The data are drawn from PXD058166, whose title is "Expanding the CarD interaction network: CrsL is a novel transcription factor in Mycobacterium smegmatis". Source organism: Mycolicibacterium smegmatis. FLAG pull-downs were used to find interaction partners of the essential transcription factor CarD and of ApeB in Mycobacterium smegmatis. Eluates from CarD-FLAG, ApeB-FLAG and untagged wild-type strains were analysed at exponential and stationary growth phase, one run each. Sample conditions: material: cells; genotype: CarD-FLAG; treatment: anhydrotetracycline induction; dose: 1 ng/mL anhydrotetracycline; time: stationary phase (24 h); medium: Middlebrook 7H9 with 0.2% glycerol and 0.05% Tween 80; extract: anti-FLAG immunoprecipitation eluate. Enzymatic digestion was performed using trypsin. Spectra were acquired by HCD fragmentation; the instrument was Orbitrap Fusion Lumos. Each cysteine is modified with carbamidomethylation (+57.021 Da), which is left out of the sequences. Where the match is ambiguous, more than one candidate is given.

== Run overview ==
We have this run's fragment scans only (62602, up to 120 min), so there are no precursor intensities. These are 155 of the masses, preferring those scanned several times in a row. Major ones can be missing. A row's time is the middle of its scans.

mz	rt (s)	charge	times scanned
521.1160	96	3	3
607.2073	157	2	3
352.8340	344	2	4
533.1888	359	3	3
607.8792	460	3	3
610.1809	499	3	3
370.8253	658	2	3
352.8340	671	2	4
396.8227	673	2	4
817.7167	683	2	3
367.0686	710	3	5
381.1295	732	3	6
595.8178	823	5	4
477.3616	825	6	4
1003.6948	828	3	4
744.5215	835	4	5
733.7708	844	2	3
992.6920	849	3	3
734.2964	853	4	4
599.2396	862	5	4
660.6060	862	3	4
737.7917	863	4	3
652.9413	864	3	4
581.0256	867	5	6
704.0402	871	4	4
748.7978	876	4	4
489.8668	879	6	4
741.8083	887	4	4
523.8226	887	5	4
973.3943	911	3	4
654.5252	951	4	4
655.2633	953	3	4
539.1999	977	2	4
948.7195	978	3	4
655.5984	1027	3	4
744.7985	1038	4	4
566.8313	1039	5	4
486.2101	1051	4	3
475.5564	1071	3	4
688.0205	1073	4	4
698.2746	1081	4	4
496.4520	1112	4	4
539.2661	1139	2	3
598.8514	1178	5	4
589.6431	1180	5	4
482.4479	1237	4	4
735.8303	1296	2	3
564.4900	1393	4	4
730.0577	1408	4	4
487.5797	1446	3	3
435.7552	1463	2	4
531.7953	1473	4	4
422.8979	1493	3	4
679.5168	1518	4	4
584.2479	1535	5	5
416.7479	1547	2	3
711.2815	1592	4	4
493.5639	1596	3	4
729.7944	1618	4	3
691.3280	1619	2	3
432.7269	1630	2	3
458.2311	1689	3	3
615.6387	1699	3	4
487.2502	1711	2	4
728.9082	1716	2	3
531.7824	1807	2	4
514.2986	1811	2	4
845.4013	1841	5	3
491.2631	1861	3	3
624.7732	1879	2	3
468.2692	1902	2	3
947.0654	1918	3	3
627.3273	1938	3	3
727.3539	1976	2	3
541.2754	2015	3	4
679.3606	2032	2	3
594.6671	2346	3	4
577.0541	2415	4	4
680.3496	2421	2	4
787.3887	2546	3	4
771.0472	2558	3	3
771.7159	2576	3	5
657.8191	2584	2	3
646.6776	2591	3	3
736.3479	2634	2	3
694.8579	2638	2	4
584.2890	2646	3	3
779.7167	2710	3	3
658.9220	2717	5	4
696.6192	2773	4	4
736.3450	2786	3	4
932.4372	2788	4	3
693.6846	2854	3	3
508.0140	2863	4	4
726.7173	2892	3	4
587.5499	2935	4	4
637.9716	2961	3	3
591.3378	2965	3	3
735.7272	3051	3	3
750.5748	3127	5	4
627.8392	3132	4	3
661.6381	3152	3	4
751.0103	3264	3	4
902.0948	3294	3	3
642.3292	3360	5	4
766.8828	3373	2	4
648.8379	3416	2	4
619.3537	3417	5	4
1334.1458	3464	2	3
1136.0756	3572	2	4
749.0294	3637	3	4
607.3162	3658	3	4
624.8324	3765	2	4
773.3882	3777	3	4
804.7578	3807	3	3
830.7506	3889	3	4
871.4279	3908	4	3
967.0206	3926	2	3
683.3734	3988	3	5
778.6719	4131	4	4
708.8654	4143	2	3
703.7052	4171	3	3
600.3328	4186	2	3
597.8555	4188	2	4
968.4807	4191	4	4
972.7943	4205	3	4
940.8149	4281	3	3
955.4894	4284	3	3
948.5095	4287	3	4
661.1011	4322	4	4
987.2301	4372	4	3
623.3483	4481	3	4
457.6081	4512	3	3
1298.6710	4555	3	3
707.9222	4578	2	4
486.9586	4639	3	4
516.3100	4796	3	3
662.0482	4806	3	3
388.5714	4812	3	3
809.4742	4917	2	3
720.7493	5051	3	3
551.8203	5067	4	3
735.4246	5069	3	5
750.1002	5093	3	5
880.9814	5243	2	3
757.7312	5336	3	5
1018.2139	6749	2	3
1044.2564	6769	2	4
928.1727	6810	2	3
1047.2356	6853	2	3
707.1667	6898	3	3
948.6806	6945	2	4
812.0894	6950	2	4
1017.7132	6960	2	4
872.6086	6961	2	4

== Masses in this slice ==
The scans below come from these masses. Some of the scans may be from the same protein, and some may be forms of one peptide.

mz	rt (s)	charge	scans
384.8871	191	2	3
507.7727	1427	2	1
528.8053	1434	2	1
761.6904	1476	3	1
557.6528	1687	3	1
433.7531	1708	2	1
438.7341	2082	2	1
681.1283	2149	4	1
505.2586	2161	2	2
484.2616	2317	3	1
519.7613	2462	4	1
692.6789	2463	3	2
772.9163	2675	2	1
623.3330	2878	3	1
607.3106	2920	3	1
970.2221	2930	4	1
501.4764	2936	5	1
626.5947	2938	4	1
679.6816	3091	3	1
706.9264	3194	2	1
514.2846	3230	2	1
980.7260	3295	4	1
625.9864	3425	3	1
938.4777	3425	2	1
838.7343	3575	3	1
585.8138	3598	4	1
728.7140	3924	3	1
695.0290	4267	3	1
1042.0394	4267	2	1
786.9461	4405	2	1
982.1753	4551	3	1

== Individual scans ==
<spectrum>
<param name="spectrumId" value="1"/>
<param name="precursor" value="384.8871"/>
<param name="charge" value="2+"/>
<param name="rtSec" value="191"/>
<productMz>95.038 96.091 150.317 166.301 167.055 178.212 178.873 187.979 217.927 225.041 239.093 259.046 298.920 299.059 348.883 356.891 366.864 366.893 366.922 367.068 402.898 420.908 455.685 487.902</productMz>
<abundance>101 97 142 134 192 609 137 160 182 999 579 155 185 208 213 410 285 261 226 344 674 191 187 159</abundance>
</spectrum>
Candidates, best first: unidentified

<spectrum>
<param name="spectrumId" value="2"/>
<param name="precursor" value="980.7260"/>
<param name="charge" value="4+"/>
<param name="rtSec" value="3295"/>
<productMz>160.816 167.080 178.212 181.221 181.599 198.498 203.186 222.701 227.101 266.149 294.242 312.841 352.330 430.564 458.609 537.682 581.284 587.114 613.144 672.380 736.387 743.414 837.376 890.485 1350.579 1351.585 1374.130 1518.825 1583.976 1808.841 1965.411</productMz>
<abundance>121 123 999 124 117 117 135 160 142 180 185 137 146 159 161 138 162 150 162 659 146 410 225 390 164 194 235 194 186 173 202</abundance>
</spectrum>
Candidates, best first:
1. (+42.01)-SASSEHPVPDSVDVPAPEHPAAETPEAPSVFAPVPGFR (prob. 60%)
2. other (prob. 40%)
Source protein: ATPases involved in chromosome partitioning (MSMEI_0949, I7G4I1), if the peptide is right
Peak identities:
m/z 266.149: internal PAP
m/z 672.380: y6
m/z 743.414: y7
m/z 837.376: b8
m/z 890.485: y8
m/z 1350.579: b13
m/z 1351.585: b13 M+1
m/z 1374.130: b27++

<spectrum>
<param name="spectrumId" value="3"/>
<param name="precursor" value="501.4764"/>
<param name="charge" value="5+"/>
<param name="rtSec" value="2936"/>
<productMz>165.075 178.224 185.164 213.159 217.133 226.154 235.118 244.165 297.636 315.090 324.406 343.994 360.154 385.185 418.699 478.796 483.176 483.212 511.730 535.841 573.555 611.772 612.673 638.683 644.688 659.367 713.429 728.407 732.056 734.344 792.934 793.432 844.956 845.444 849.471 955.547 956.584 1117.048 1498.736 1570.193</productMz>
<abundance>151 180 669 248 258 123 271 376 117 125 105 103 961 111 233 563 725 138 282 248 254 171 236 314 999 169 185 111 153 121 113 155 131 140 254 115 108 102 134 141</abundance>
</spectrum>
Candidates, best first:
1. LVPFDPHLEEGAEISLDRLKPK (prob. 90%)
Source protein: ATPases involved in chromosome partitioning (MSMEI_0949, I7G4I1)
Peak identities:
m/z 185.164: a2
m/z 213.159: b2
m/z 226.154: y2-H2O
m/z 244.165: y2
m/z 360.154: internal PFD
m/z 478.796: y8++
m/z 644.688: y17+++
m/z 728.407: y13++
m/z 732.056: y19+++
m/z 792.934: y14++
m/z 793.432: y14++ M+1
m/z 849.471: y15++
m/z 956.584: y8

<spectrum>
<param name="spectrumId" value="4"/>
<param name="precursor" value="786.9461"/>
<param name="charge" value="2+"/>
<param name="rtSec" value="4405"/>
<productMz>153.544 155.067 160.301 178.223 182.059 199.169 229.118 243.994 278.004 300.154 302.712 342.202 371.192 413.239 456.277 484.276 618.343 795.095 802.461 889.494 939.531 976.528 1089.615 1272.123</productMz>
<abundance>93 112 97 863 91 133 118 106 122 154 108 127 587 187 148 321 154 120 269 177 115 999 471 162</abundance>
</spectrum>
Candidates, best first:
1. AALDLISSAIEATGLK (prob. 90%)
Source protein: Enolase (eno, A0R3B8)
Peak identities:
m/z 229.118: internal LD
m/z 300.154: internal ALD
m/z 342.202: internal LDL
m/z 371.192: b4
m/z 413.239: internal ALDL
m/z 456.277: a5
m/z 484.276: b5
m/z 618.343: y6
m/z 802.461: y8
m/z 889.494: y9
m/z 976.528: y10
m/z 1089.615: y11

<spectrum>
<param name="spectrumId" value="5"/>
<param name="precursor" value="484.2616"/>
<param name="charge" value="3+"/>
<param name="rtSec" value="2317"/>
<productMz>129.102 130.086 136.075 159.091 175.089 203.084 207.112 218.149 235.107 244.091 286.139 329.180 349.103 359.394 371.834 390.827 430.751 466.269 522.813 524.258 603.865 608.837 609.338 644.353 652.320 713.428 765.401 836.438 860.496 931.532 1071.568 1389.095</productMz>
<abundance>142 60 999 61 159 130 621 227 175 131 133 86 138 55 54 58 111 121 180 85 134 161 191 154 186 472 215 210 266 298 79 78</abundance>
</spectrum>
Candidates, best first:
1. YAGDLAFPRLEAK (prob. 99%)
Source protein: Enolase (eno, A0R3B8)
Peak identities:
m/z 129.102: y1-H2O
m/z 130.086: y1-NH3
m/z 136.075: imm. Y
m/z 207.112: a2
m/z 218.149: y2
m/z 235.107: b2
m/z 244.091: internal AGD
m/z 286.139: internal GDL
m/z 329.180: y3-H2O
m/z 430.751: y7++
m/z 466.269: y8++
m/z 522.813: y9++
m/z 608.837: y11++
m/z 609.338: y11++ M+1
m/z 644.353: y12++
m/z 713.428: y6
m/z 860.496: y7
m/z 931.532: y8

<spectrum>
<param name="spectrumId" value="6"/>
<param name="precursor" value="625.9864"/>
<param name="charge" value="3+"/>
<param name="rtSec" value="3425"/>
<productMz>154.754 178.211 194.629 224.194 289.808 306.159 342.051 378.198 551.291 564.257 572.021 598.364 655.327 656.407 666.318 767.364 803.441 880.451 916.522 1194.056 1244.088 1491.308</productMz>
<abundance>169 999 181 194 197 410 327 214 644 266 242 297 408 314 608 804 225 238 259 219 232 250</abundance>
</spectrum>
Candidates, best first:
1. GNPTVEVEVALTDGTFAR (prob. 60%)
2. other (prob. 40%)
Source protein: Enolase (eno, A0R3B8), if the peptide is right
Peak identities:
m/z 551.291: y5
m/z 655.327: internal PTVEVE
m/z 666.318: y6
m/z 767.364: y7
m/z 880.451: y8

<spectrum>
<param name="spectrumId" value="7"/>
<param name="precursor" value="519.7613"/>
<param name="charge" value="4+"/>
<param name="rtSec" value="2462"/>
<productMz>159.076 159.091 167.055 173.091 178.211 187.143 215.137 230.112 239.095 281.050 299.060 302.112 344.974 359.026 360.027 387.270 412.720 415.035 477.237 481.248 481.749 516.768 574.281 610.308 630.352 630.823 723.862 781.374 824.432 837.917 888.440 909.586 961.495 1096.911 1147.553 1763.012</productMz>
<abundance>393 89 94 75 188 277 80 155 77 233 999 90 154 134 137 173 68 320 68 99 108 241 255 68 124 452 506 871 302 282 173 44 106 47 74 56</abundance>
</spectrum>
Candidates, best first:
1. SAAATLDWLDAHGHQDLVR (prob. 99%)
Source protein: ATPases involved in chromosome partitioning (MSMEI_0949, I7G4I1)
Peak identities:
m/z 159.076: b2
m/z 159.091: imm. W
m/z 173.091: internal AT
m/z 187.143: internal TL-CO
m/z 215.137: internal TL
m/z 230.112: b3
m/z 302.112: internal DW
m/z 387.270: y3
m/z 412.720: y7++
m/z 481.248: y8++
m/z 481.749: y8++ M+1
m/z 516.768: y9++
m/z 574.281: y10++
m/z 630.352: y5
m/z 630.823: y11++
m/z 723.862: y12++
m/z 781.374: y13++
m/z 824.432: y7
m/z 837.917: y14++
m/z 888.440: y15++
m/z 961.495: y8
m/z 1147.553: y10

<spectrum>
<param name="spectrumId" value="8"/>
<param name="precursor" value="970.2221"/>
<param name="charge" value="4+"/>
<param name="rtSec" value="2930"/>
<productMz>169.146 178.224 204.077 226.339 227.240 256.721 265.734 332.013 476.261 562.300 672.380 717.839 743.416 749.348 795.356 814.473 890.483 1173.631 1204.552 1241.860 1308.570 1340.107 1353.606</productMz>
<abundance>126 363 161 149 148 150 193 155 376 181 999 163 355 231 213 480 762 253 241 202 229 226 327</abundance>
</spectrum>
Candidates, best first:
1. SASSEHPVPDSVDVPAPEHPAAETPEAPSVFAPVPGFR (prob. 60%)
2. other (prob. 40%)
Source protein: ATPases involved in chromosome partitioning (MSMEI_0949, I7G4I1), if the peptide is right
Peak identities:
m/z 476.261: y4
m/z 672.380: y6
m/z 743.416: y7
m/z 795.356: b8
m/z 890.483: y8
m/z 1173.631: y11
m/z 1204.552: b24++
m/z 1308.570: b13

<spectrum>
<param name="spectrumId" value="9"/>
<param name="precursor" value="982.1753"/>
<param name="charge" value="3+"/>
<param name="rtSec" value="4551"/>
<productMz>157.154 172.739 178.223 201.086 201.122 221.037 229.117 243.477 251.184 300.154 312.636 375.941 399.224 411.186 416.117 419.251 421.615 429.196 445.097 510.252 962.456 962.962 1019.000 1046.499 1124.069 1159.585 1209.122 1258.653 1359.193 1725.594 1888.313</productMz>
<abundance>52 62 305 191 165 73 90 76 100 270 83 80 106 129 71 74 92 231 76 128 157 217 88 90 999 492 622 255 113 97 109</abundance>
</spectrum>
Candidates, best first:
1. EVAEVVAPILGWSVEDVDREVATYAAR (prob. 90%)
Source protein: Glycerol-3-phosphate dehydrogenase (MSMEG_1736, A0QT70)
Peak identities:
m/z 201.086: internal AE
m/z 201.122: a2
m/z 229.117: b2
m/z 300.154: b3
m/z 399.224: internal VAEV
m/z 411.186: b4-H2O
m/z 429.196: b4
m/z 510.252: b5-H2O
m/z 962.456: y17++
m/z 962.962: y17++ M+1
m/z 1019.000: y18++
m/z 1124.069: y20++
m/z 1159.585: y21++
m/z 1209.122: y22++
m/z 1258.653: y23++

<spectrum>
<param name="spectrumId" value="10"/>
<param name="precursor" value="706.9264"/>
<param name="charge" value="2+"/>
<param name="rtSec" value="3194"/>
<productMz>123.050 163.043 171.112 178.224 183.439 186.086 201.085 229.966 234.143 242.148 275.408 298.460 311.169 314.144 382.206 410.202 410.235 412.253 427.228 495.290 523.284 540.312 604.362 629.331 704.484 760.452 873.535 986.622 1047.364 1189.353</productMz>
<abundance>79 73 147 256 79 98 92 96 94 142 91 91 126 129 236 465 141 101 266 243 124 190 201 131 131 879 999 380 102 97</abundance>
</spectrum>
Candidates, best first:
1. LGANAILGVSLAVSK (prob. 99%)
Source protein: Enolase (eno, A0R3B8)
Peak identities:
m/z 171.112: b2
m/z 186.086: internal AN
m/z 234.143: y2
m/z 242.148: b3
m/z 314.144: internal GANA
m/z 410.202: b5-NH3
m/z 412.253: internal NAIL
m/z 427.228: b5
m/z 523.284: b6-NH3
m/z 540.312: b6
m/z 604.362: y6
m/z 760.452: y8
m/z 873.535: y9
m/z 986.622: y10

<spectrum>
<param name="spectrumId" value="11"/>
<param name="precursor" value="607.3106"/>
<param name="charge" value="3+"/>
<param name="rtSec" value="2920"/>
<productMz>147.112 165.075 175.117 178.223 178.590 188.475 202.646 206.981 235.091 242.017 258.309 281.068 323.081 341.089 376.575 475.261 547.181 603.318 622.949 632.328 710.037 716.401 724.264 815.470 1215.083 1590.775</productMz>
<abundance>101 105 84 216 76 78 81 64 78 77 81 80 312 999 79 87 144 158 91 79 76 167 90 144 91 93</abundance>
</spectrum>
Candidates, best first:
1. AFDELSADGVVLQSNVR (prob. 90%)
Source protein: Amidohydrolase 2 (MSMEG_4043, A0QZJ1)
Peak identities:
m/z 175.117: y1
m/z 475.261: y4
m/z 603.318: y5
m/z 716.401: y6
m/z 815.470: y7

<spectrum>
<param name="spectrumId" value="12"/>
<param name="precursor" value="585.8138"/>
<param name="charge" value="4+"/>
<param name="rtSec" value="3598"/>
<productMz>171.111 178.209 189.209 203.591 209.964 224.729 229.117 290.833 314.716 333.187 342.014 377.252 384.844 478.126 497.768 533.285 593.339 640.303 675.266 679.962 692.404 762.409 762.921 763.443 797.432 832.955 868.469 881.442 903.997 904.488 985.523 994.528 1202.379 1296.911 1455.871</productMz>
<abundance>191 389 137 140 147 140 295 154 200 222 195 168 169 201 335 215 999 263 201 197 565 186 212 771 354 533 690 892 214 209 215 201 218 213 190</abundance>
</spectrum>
Candidates, best first:
1. VEAAYAAAAESALHLEDILARR (prob. 90%)
Source protein: Glycerol-3-phosphate dehydrogenase (MSMEG_1736, A0QT70)
Peak identities:
m/z 229.117: b2
m/z 314.716: y5++
m/z 797.432: y14++
m/z 832.955: y15++
m/z 868.469: y16++
m/z 903.997: y17++
m/z 985.523: y18++
Likely also present: VGRPDDIAGIAVFLASR (3+), giving y3 333.187, y5 593.339, b6 640.303, y6 692.404, y7 763.443, b9 881.442, b10 994.528

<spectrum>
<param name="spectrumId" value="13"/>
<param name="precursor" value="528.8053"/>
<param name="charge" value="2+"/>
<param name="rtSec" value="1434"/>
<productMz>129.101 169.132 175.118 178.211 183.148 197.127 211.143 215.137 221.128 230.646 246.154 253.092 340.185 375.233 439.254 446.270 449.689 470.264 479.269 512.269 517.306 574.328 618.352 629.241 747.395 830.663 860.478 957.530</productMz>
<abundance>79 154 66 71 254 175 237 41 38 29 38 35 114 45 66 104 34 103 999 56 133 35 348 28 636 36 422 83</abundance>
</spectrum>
Candidates, best first:
1. VPLETAATVR (prob. 99%)
Source protein: ATPases involved in chromosome partitioning (MSMEI_0949, I7G4I1)
Peak identities:
m/z 169.132: a2
m/z 175.118: y1
m/z 183.148: internal PL-CO
m/z 197.127: b2
m/z 211.143: internal PL
m/z 340.185: internal PLE
m/z 375.233: y3
m/z 439.254: b4
m/z 446.270: y4
m/z 470.264: y9-H2O++
m/z 479.269: y9++
m/z 512.269: internal PLETA
m/z 517.306: y5
m/z 618.352: y6
m/z 747.395: y7
m/z 860.478: y8
m/z 957.530: y9

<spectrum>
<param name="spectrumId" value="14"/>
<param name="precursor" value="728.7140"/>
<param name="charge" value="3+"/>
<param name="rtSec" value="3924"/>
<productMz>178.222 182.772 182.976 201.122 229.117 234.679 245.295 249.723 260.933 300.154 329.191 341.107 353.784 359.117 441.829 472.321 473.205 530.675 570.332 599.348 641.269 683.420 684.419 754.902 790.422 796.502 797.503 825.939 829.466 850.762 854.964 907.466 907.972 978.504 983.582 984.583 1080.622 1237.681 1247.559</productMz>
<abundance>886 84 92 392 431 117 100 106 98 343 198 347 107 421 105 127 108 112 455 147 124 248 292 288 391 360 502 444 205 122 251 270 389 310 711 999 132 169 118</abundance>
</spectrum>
Against scan 12, this peptide measures about 156.11 Da lighter. Shared peaks include scan 12's b2. Shifted by that mass, divided by the ion's charge: that scan's y15++ to 754.902 (y14++ here), y16++ to 790.422 (y15++ here), y17++ to 825.939 (y16++ here), y18++ to 907.466 (y17++ here).
Candidates, best first:
1. VEAAYAAAAESALHLEDILAR (prob. 90%)
Source protein: Glycerol-3-phosphate dehydrogenase (MSMEG_1736, A0QT70)
Peak identities:
m/z 201.122: a2
m/z 229.117: b2
m/z 300.154: b3
m/z 472.321: y4
m/z 754.902: y14++
m/z 790.422: y15++
m/z 825.939: y16++
m/z 829.466: y7
m/z 907.466: y17++
m/z 907.972: y17++ M+1
m/z 978.504: y19++
m/z 1237.681: y11
Likely also present: ENDIWLLGAIGPR (2+), giving y3 329.191, b3 359.117, y6 570.332, y7 683.420, y8 796.502

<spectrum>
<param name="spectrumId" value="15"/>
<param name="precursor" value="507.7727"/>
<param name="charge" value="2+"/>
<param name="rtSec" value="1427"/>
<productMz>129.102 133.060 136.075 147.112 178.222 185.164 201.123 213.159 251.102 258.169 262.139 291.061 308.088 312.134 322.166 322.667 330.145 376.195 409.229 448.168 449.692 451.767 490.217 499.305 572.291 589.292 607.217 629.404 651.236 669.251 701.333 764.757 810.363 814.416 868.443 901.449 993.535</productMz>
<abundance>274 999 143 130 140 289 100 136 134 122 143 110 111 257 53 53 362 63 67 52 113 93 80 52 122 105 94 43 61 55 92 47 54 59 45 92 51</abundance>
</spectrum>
Candidates, best first:
1. ISIEYPHR (prob. 90%)
Source protein: Glycerol-3-phosphate dehydrogenase (MSMEG_1736, A0QT70)
Peak identities:
m/z 136.075: imm. Y
m/z 201.123: b2
m/z 409.229: y3
m/z 572.291: y4
m/z 701.333: y5
m/z 814.416: y6
m/z 901.449: y7

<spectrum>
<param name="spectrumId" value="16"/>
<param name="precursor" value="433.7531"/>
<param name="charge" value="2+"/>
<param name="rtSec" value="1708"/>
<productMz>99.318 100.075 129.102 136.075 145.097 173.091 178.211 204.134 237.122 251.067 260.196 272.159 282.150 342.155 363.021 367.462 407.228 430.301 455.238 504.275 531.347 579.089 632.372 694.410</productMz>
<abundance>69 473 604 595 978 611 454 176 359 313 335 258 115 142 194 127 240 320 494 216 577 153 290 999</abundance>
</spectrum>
Candidates, best first:
1. ATYTGLLK (prob. 98%)
Source protein: NADPH-dependent fmn reductase (MSMEG_2800, A0QW43)
Peak identities:
m/z 129.102: y1-H2O
m/z 136.075: imm. Y
m/z 145.097: a2
m/z 173.091: b2
m/z 260.196: y2
m/z 272.159: internal TGL
m/z 430.301: y4
m/z 531.347: y5
m/z 694.410: y6

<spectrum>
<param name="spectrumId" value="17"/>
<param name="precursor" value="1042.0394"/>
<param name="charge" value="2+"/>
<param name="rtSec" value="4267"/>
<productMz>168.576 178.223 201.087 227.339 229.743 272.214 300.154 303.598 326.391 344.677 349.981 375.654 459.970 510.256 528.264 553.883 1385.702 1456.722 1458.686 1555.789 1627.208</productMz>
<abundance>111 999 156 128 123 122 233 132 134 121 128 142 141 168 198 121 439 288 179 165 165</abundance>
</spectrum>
Candidates, best first:
1. EVAEVVAPILGWSVEDVDR (prob. 60%)
2. other (prob. 40%)
Source protein: Glycerol-3-phosphate dehydrogenase (MSMEG_1736, A0QT70), if the peptide is right
Peak identities:
m/z 300.154: b3
m/z 510.256: b5-H2O
m/z 528.264: b5
m/z 1385.702: y12
m/z 1456.722: y13
m/z 1555.789: y14

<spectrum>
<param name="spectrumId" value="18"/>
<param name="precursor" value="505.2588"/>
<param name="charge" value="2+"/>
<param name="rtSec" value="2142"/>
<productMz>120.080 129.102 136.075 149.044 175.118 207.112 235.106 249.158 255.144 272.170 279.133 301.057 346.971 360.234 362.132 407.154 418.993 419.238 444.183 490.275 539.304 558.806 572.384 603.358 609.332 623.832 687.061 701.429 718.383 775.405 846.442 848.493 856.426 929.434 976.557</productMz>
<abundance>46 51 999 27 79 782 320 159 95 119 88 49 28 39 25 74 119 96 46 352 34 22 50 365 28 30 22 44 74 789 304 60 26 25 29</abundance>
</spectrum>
Compared with scan 5, the neutral mass is about 441.26 Da lighter. The peaks in common include scan 5's b2. Shifted by that mass: scan 5's y6 to 272.170 (y2 here), y7 to 419.238 (y3 here), y8 to 490.275 (y4 here).
Candidates, best first:
1. YAGDLAFPR (prob. 99%)
Source protein: Enolase (eno, A0R3B8)
Peak identities:
m/z 120.080: imm. F
m/z 136.075: imm. Y
m/z 175.118: y1
m/z 207.112: a2
m/z 235.106: b2
m/z 255.144: y2-NH3
m/z 272.170: y2
m/z 407.154: b4
m/z 419.238: y3
m/z 490.275: y4
m/z 603.358: y5
m/z 718.383: y6
m/z 775.405: y7
m/z 846.442: y8

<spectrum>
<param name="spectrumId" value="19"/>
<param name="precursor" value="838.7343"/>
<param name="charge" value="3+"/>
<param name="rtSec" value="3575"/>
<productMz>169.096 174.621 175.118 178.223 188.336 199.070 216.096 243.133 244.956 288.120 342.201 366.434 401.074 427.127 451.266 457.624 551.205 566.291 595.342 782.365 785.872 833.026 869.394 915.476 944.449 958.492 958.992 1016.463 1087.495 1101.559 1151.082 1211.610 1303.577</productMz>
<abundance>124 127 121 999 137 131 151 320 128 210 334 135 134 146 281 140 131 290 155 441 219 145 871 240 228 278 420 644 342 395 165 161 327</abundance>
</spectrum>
Candidates, best first:
1. LEVLASESDPAVSEAFSSEDYLR (prob. 99%)
Source protein: ATPases involved in chromosome partitioning (MSMEI_0949, I7G4I1)
Peak identities:
m/z 169.096: internal PA
m/z 175.118: y1
m/z 243.133: b2
m/z 288.120: internal ASE
m/z 342.201: b3
m/z 451.266: y3
m/z 566.291: y4
m/z 595.342: b6-H2O
m/z 782.365: y6
m/z 785.872: y14++
m/z 869.394: y7
m/z 944.449: b9
m/z 1016.463: y8
m/z 1087.495: y9
m/z 1211.610: b12
m/z 1303.577: y11

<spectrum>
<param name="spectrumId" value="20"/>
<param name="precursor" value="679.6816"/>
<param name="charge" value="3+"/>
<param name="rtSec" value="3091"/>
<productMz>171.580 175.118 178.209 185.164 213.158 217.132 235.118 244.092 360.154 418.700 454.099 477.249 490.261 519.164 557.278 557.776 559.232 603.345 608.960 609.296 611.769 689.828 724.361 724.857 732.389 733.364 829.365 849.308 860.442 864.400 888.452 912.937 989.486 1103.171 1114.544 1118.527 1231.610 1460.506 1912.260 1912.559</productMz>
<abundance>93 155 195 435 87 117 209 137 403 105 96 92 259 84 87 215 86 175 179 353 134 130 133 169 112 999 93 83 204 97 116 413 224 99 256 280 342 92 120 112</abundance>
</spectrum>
Candidates, best first:
1. LVPFDPHLEEGAEISLDR (prob. 99%)
Source protein: ATPases involved in chromosome partitioning (MSMEI_0949, I7G4I1)
Peak identities:
m/z 175.118: y1
m/z 185.164: a2
m/z 213.158: b2
m/z 235.118: internal PH
m/z 360.154: internal PFD
m/z 490.261: y4
m/z 603.345: y5
m/z 608.960: y16+++
m/z 609.296: y16+++ M+1
m/z 724.361: y13-H2O++
m/z 724.857: y13-NH3++
m/z 732.389: y6
m/z 733.364: y13++
m/z 860.442: y8
m/z 912.937: y16++
m/z 989.486: y9
m/z 1118.527: y10
m/z 1231.610: y11

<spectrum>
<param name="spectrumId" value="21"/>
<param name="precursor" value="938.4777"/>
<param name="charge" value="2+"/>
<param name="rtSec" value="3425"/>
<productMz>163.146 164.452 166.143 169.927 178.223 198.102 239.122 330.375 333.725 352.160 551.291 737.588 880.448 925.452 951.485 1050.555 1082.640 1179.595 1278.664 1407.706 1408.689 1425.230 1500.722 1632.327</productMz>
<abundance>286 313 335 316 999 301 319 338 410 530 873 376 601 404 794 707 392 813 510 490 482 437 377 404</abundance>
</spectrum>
Candidates, best first:
1. GNPTVEVEVALTDGTFAR (prob. 90%)
Source protein: Enolase (eno, A0R3B8)
Peak identities:
m/z 352.160: b4-H2O
m/z 551.291: y5
m/z 880.448: y8
m/z 925.452: b9
m/z 951.485: y9
m/z 1050.555: y10
m/z 1179.595: y11
m/z 1278.664: y12
m/z 1407.706: y13

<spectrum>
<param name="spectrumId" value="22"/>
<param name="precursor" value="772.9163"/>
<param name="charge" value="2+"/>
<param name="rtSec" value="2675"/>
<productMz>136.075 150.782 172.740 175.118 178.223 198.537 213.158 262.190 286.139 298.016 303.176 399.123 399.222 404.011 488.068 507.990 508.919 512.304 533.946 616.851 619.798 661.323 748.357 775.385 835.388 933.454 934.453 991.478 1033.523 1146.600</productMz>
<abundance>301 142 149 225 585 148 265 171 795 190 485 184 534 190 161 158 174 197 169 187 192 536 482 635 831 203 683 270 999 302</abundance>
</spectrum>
Candidates, best first:
1. ADVLIVVSSGSVDGAR (prob. 99%)
Source protein: ATPases involved in chromosome partitioning (MSMEI_0949, I7G4I1)
Peak identities:
m/z 175.118: y1
m/z 213.158: internal VL
m/z 286.139: b3
m/z 303.176: y3
m/z 399.222: b4
m/z 512.304: b5
m/z 661.323: y7
m/z 748.357: y8
m/z 835.388: y9
m/z 934.453: y10
m/z 1033.523: y11
m/z 1146.600: y12

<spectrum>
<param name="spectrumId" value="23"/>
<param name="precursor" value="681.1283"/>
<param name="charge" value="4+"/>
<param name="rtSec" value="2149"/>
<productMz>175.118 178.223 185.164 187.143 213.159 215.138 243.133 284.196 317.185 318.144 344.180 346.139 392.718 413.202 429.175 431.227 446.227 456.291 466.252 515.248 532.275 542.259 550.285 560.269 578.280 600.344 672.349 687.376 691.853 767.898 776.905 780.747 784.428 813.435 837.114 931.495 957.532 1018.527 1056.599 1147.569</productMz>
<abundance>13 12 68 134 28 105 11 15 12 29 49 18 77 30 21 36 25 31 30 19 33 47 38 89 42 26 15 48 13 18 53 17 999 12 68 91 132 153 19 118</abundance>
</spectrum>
Candidates, best first:
1. VIAVDANPDRGTLSQKVPLETAATVR (prob. 60%)
2. other (prob. 40%)
Source protein: ATPases involved in chromosome partitioning (MSMEI_0949, I7G4I1), if the peptide is right
Peak identities:
m/z 175.118: y1
m/z 185.164: a2
m/z 213.159: b2
m/z 284.196: b3
m/z 600.344: y6-H2O
m/z 813.435: y23+++
m/z 837.114: y24+++
m/z 957.532: y9
m/z 1056.599: y10
Likely also present: TLESFPSGSPAIR (2+), giving b2 215.138, b3 344.180, y4 456.291, b5 578.280, y7 687.376, y8 784.428, y9 931.495, y10 1018.527, y11 1147.569

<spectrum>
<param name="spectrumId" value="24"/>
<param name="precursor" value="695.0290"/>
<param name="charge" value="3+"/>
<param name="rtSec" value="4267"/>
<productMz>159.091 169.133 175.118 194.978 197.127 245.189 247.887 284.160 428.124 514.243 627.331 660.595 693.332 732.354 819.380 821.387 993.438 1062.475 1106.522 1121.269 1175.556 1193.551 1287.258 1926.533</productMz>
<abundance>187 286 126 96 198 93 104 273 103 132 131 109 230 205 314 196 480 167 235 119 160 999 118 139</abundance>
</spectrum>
Candidates, best first:
1. EVAEVVAPILGWSVEDVDR (prob. 90%)
Source protein: Glycerol-3-phosphate dehydrogenase (MSMEG_1736, A0QT70)
Peak identities:
m/z 159.091: imm. W
m/z 175.118: y1
m/z 627.331: b6
m/z 732.354: y6
m/z 819.380: y7
m/z 1062.475: y9
m/z 1175.556: y10

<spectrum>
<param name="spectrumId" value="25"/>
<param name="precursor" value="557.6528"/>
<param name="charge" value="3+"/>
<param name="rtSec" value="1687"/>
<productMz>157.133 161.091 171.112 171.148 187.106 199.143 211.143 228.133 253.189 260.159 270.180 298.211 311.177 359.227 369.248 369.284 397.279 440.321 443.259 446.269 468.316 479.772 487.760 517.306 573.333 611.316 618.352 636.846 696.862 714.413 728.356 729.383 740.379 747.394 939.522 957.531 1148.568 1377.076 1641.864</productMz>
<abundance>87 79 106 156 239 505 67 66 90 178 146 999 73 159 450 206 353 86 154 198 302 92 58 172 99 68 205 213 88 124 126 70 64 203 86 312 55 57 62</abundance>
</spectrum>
Relative to scan 13, the neutral mass is about 614.34 Da heavier. The peaks in common include that scan's y4, y5, y6, y7 and y9.
Candidates, best first:
1. GTLSQKVPLETAATVR (prob. 90%)
Source protein: ATPases involved in chromosome partitioning (MSMEI_0949, I7G4I1)
Peak identities:
m/z 446.269: y4
m/z 517.306: y5
m/z 618.352: y6
m/z 714.413: b7
m/z 729.383: y7-H2O
m/z 747.394: y7
m/z 939.522: y9-H2O
m/z 957.531: y9

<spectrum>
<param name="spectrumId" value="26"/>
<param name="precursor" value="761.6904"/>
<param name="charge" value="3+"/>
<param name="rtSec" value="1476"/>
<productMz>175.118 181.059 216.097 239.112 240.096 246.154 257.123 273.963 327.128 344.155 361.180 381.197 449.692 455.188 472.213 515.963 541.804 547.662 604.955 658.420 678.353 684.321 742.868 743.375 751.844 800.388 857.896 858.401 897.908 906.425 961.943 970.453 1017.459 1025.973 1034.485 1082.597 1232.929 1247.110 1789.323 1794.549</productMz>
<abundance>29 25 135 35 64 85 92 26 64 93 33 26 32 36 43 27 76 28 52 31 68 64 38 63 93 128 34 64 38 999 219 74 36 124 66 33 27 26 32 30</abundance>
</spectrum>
Candidates, best first:
1. SQQQPDDESADALRQAAPEAR (prob. 99%)
Source protein: Glycerol-3-phosphate dehydrogenase (MSMEG_1736, A0QT70)
Peak identities:
m/z 175.118: y1
m/z 216.097: b2
m/z 246.154: y2
m/z 257.123: internal QQ
m/z 327.128: b3-NH3
m/z 344.155: b3
m/z 455.188: b4-NH3
m/z 472.213: b4
m/z 541.804: y10++
m/z 678.353: y13++
m/z 742.868: y14++
m/z 743.375: y14++ M+1
m/z 800.388: y15++
m/z 857.896: y16++
m/z 858.401: y16++ M+1
m/z 961.943: y18-NH3++
m/z 970.453: y18++
m/z 1025.973: y19-NH3++
m/z 1034.485: y19++
m/z 1082.597: y10

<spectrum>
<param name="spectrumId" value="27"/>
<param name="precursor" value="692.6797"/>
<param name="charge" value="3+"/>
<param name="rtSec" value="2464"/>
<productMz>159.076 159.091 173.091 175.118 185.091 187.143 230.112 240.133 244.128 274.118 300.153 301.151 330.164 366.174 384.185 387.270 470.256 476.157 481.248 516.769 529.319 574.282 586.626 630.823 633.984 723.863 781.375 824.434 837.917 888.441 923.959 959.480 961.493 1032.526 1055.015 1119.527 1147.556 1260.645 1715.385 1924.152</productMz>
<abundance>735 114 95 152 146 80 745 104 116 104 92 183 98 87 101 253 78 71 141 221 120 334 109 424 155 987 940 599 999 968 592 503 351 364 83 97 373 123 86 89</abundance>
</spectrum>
The same neutral mass as scan 7, in a different charge state and at about the same time. The peaks in common include that scan's y9++, y10, y10++, y11++, y12++, y13++, y14++ and y15++.
Candidates, best first:
1. SAAATLDWLDAHGHQDLVR (prob. 99%)
Source protein: ATPases involved in chromosome partitioning (MSMEI_0949, I7G4I1)
Peak identities:
m/z 159.076: b2
m/z 159.091: imm. W
m/z 173.091: internal AT
m/z 175.118: y1
m/z 230.112: b3
m/z 244.128: internal AAT
m/z 300.153: internal LDA
m/z 301.151: b4
m/z 330.164: internal TLD
m/z 384.185: b5-H2O
m/z 387.270: y3
m/z 481.248: y8++
m/z 516.769: y9++
m/z 574.282: y10++
m/z 630.823: y11++
m/z 723.863: y12++
m/z 781.375: y13++
m/z 824.434: y7
m/z 837.917: y14++
m/z 888.441: y15++
m/z 923.959: y16++
m/z 959.480: y17++
m/z 961.493: y8
m/z 1032.526: y9
m/z 1147.556: y10
m/z 1260.645: y11

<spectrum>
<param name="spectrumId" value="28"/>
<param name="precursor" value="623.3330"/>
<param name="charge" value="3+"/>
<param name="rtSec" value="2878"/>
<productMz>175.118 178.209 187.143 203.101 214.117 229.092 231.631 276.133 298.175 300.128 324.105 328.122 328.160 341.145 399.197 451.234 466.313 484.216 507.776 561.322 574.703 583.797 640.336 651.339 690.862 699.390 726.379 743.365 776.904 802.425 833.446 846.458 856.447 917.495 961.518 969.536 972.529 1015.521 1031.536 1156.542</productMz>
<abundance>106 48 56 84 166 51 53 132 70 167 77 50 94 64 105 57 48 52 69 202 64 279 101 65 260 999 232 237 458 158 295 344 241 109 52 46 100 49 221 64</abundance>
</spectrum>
Candidates, best first:
1. TTITATLGSTFASIRGDR (prob. 90%)
Source protein: ATPases involved in chromosome partitioning (MSMEI_0949, I7G4I1)
Peak identities:
m/z 175.118: y1
m/z 203.101: b2
m/z 298.175: b3-H2O
m/z 583.797: y11++
m/z 640.336: y12++
m/z 690.862: y13++
m/z 726.379: y14++
m/z 776.904: y15++
m/z 833.446: y16++
m/z 846.458: b9
Likely also present: VNNAFPQWLR (2+), giving b2 214.117, b3 328.160, b4 399.197, y5 699.390, y7 917.495, y8 1031.536

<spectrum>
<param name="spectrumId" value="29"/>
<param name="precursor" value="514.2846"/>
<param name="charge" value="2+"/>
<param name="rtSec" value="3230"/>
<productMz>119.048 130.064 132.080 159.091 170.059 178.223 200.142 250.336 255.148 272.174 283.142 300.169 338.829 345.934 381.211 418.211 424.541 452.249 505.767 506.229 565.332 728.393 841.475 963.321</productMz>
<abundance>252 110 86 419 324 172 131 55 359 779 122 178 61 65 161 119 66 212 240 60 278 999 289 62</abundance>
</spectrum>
Candidates, best first:
1. WLYLASFK (prob. 99%)
Source protein: ATPases involved in chromosome partitioning (MSMEI_0949, I7G4I1)
Peak identities:
m/z 159.091: imm. W
m/z 272.174: a2
m/z 300.169: b2
m/z 381.211: y3
m/z 452.249: y4
m/z 505.767: parent-NH3++
m/z 565.332: y5
m/z 728.393: y6
m/z 841.475: y7

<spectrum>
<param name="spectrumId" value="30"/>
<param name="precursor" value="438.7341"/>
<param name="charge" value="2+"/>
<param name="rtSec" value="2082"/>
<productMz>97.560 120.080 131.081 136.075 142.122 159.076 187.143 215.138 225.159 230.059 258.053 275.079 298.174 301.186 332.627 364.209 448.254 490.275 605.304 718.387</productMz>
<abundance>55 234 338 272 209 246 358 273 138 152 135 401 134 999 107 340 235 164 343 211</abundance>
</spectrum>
Candidates, best first:
1. SALDMALR (prob. 75%)
2. other (prob. 25%)
Source protein: Amidohydrolase 2 (MSMEG_4043, A0QZJ1), if the peptide is right
Peak identities:
m/z 131.081: a2
m/z 159.076: b2
m/z 490.275: y4
m/z 605.304: y5
m/z 718.387: y6

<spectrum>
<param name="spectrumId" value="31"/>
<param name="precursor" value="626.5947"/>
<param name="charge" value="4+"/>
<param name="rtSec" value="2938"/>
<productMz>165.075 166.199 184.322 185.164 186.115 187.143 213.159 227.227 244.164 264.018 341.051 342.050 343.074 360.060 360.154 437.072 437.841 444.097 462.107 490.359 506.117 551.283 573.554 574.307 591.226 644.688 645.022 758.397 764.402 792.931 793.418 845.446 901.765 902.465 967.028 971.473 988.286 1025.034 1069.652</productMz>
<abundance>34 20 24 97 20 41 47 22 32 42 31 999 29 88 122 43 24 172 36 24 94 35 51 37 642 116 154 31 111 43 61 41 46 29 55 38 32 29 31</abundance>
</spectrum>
The same neutral mass as scan 3, at another charge and at about the same time. The peaks in common include scan 3's b2, y2, y14++ and y17+++.
Candidates, best first:
1. LVPFDPHLEEGAEISLDRLKPK (prob. 60%)
2. other (prob. 40%)
Source protein: ATPases involved in chromosome partitioning (MSMEI_0949, I7G4I1), if the peptide is right
Peak identities:
m/z 185.164: a2
m/z 213.159: b2
m/z 244.164: y2
m/z 573.554: y20++++
m/z 644.688: y17+++
m/z 645.022: y17+++ M+1
m/z 764.402: y20+++
m/z 792.931: y14++

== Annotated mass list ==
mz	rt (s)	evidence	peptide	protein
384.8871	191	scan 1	unlabelled	-
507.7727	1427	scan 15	ISIEYPHR	Glycerol-3-phosphate dehydrogenase (A0QT70)
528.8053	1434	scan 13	VPLETAATVR	ATPases involved in chromosome partitioning (I7G4I1)
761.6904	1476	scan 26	SQQQPDDESADALRQAAPEAR	Glycerol-3-phosphate dehydrogenase (A0QT70)
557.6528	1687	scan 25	GTLSQKVPLETAATVR	ATPases involved in chromosome partitioning (I7G4I1)
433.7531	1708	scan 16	ATYTGLLK	NADPH-dependent fmn reductase (A0QW43)
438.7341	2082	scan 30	SALDMALR (uncertain)	Amidohydrolase 2 (A0QZJ1), if the peptide is right
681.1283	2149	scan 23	VIAVDANPDRGTLSQKVPLETAATVR (uncertain)	ATPases involved in chromosome partitioning (I7G4I1), if the peptide is right
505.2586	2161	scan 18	YAGDLAFPR	eno
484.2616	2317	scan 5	YAGDLAFPRLEAK	eno
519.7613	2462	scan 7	SAAATLDWLDAHGHQDLVR	ATPases involved in chromosome partitioning (I7G4I1)
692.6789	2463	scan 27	SAAATLDWLDAHGHQDLVR	ATPases involved in chromosome partitioning (I7G4I1)
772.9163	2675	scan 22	ADVLIVVSSGSVDGAR	ATPases involved in chromosome partitioning (I7G4I1)
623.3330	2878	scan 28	TTITATLGSTFASIRGDR	ATPases involved in chromosome partitioning (I7G4I1)
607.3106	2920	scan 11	AFDELSADGVVLQSNVR	Amidohydrolase 2 (A0QZJ1)
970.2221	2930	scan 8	SASSEHPVPDSVDVPAPEHPAAETPEAPSVFAPVPGFR (uncertain)	ATPases involved in chromosome partitioning (I7G4I1), if the peptide is right
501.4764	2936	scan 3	LVPFDPHLEEGAEISLDRLKPK	ATPases involved in chromosome partitioning (I7G4I1)
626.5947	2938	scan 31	LVPFDPHLEEGAEISLDRLKPK (uncertain)	ATPases involved in chromosome partitioning (I7G4I1), if the peptide is right
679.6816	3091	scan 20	LVPFDPHLEEGAEISLDR	ATPases involved in chromosome partitioning (I7G4I1)
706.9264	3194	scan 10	LGANAILGVSLAVSK	eno
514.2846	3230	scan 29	WLYLASFK	ATPases involved in chromosome partitioning (I7G4I1)
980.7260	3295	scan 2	(+42.01)-SASSEHPVPDSVDVPAPEHPAAETPEAPSVFAPVPGFR (uncertain)	ATPases involved in chromosome partitioning (I7G4I1), if the peptide is right
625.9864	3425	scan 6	GNPTVEVEVALTDGTFAR (uncertain)	eno, if the peptide is right
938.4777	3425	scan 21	GNPTVEVEVALTDGTFAR	eno
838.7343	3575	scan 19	LEVLASESDPAVSEAFSSEDYLR	ATPases involved in chromosome partitioning (I7G4I1)
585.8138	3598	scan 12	VEAAYAAAAESALHLEDILARR	Glycerol-3-phosphate dehydrogenase (A0QT70)
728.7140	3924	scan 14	VEAAYAAAAESALHLEDILAR	Glycerol-3-phosphate dehydrogenase (A0QT70)
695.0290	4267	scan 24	EVAEVVAPILGWSVEDVDR	Glycerol-3-phosphate dehydrogenase (A0QT70)
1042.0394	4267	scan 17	EVAEVVAPILGWSVEDVDR (uncertain)	Glycerol-3-phosphate dehydrogenase (A0QT70), if the peptide is right
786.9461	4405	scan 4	AALDLISSAIEATGLK	eno
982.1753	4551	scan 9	EVAEVVAPILGWSVEDVDREVATYAAR	Glycerol-3-phosphate dehydrogenase (A0QT70)

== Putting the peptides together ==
- Scans 3, 7, 13, 19, 20, 22, 25, 27, 28 and 29: 9 peptides of ATPases involved in chromosome partitioning (MSMEI_0949, I7G4I1). These scans cover residues 141-148, 190-207, 218-233, 259-281, 313-347 and 381-402 of its 442 residues. Scans 2, 8, 23 and 31 may belong here too.
- Scans 4, 5, 10, 18 and 21: 5 peptides of Enolase (eno, A0R3B8). These scans cover residues 17-34, 105-119, 216-231 and 415-427 of its 427 residues. Scan 6 may belong here too.
- Scans 9, 12, 14, 15, 24 and 26: 6 peptides of Glycerol-3-phosphate dehydrogenase (MSMEG_1736, A0QT70). These scans cover residues 480-501, 504-511, 518-544 and 551-571 of its 581 residues. Scan 17 may belong here too.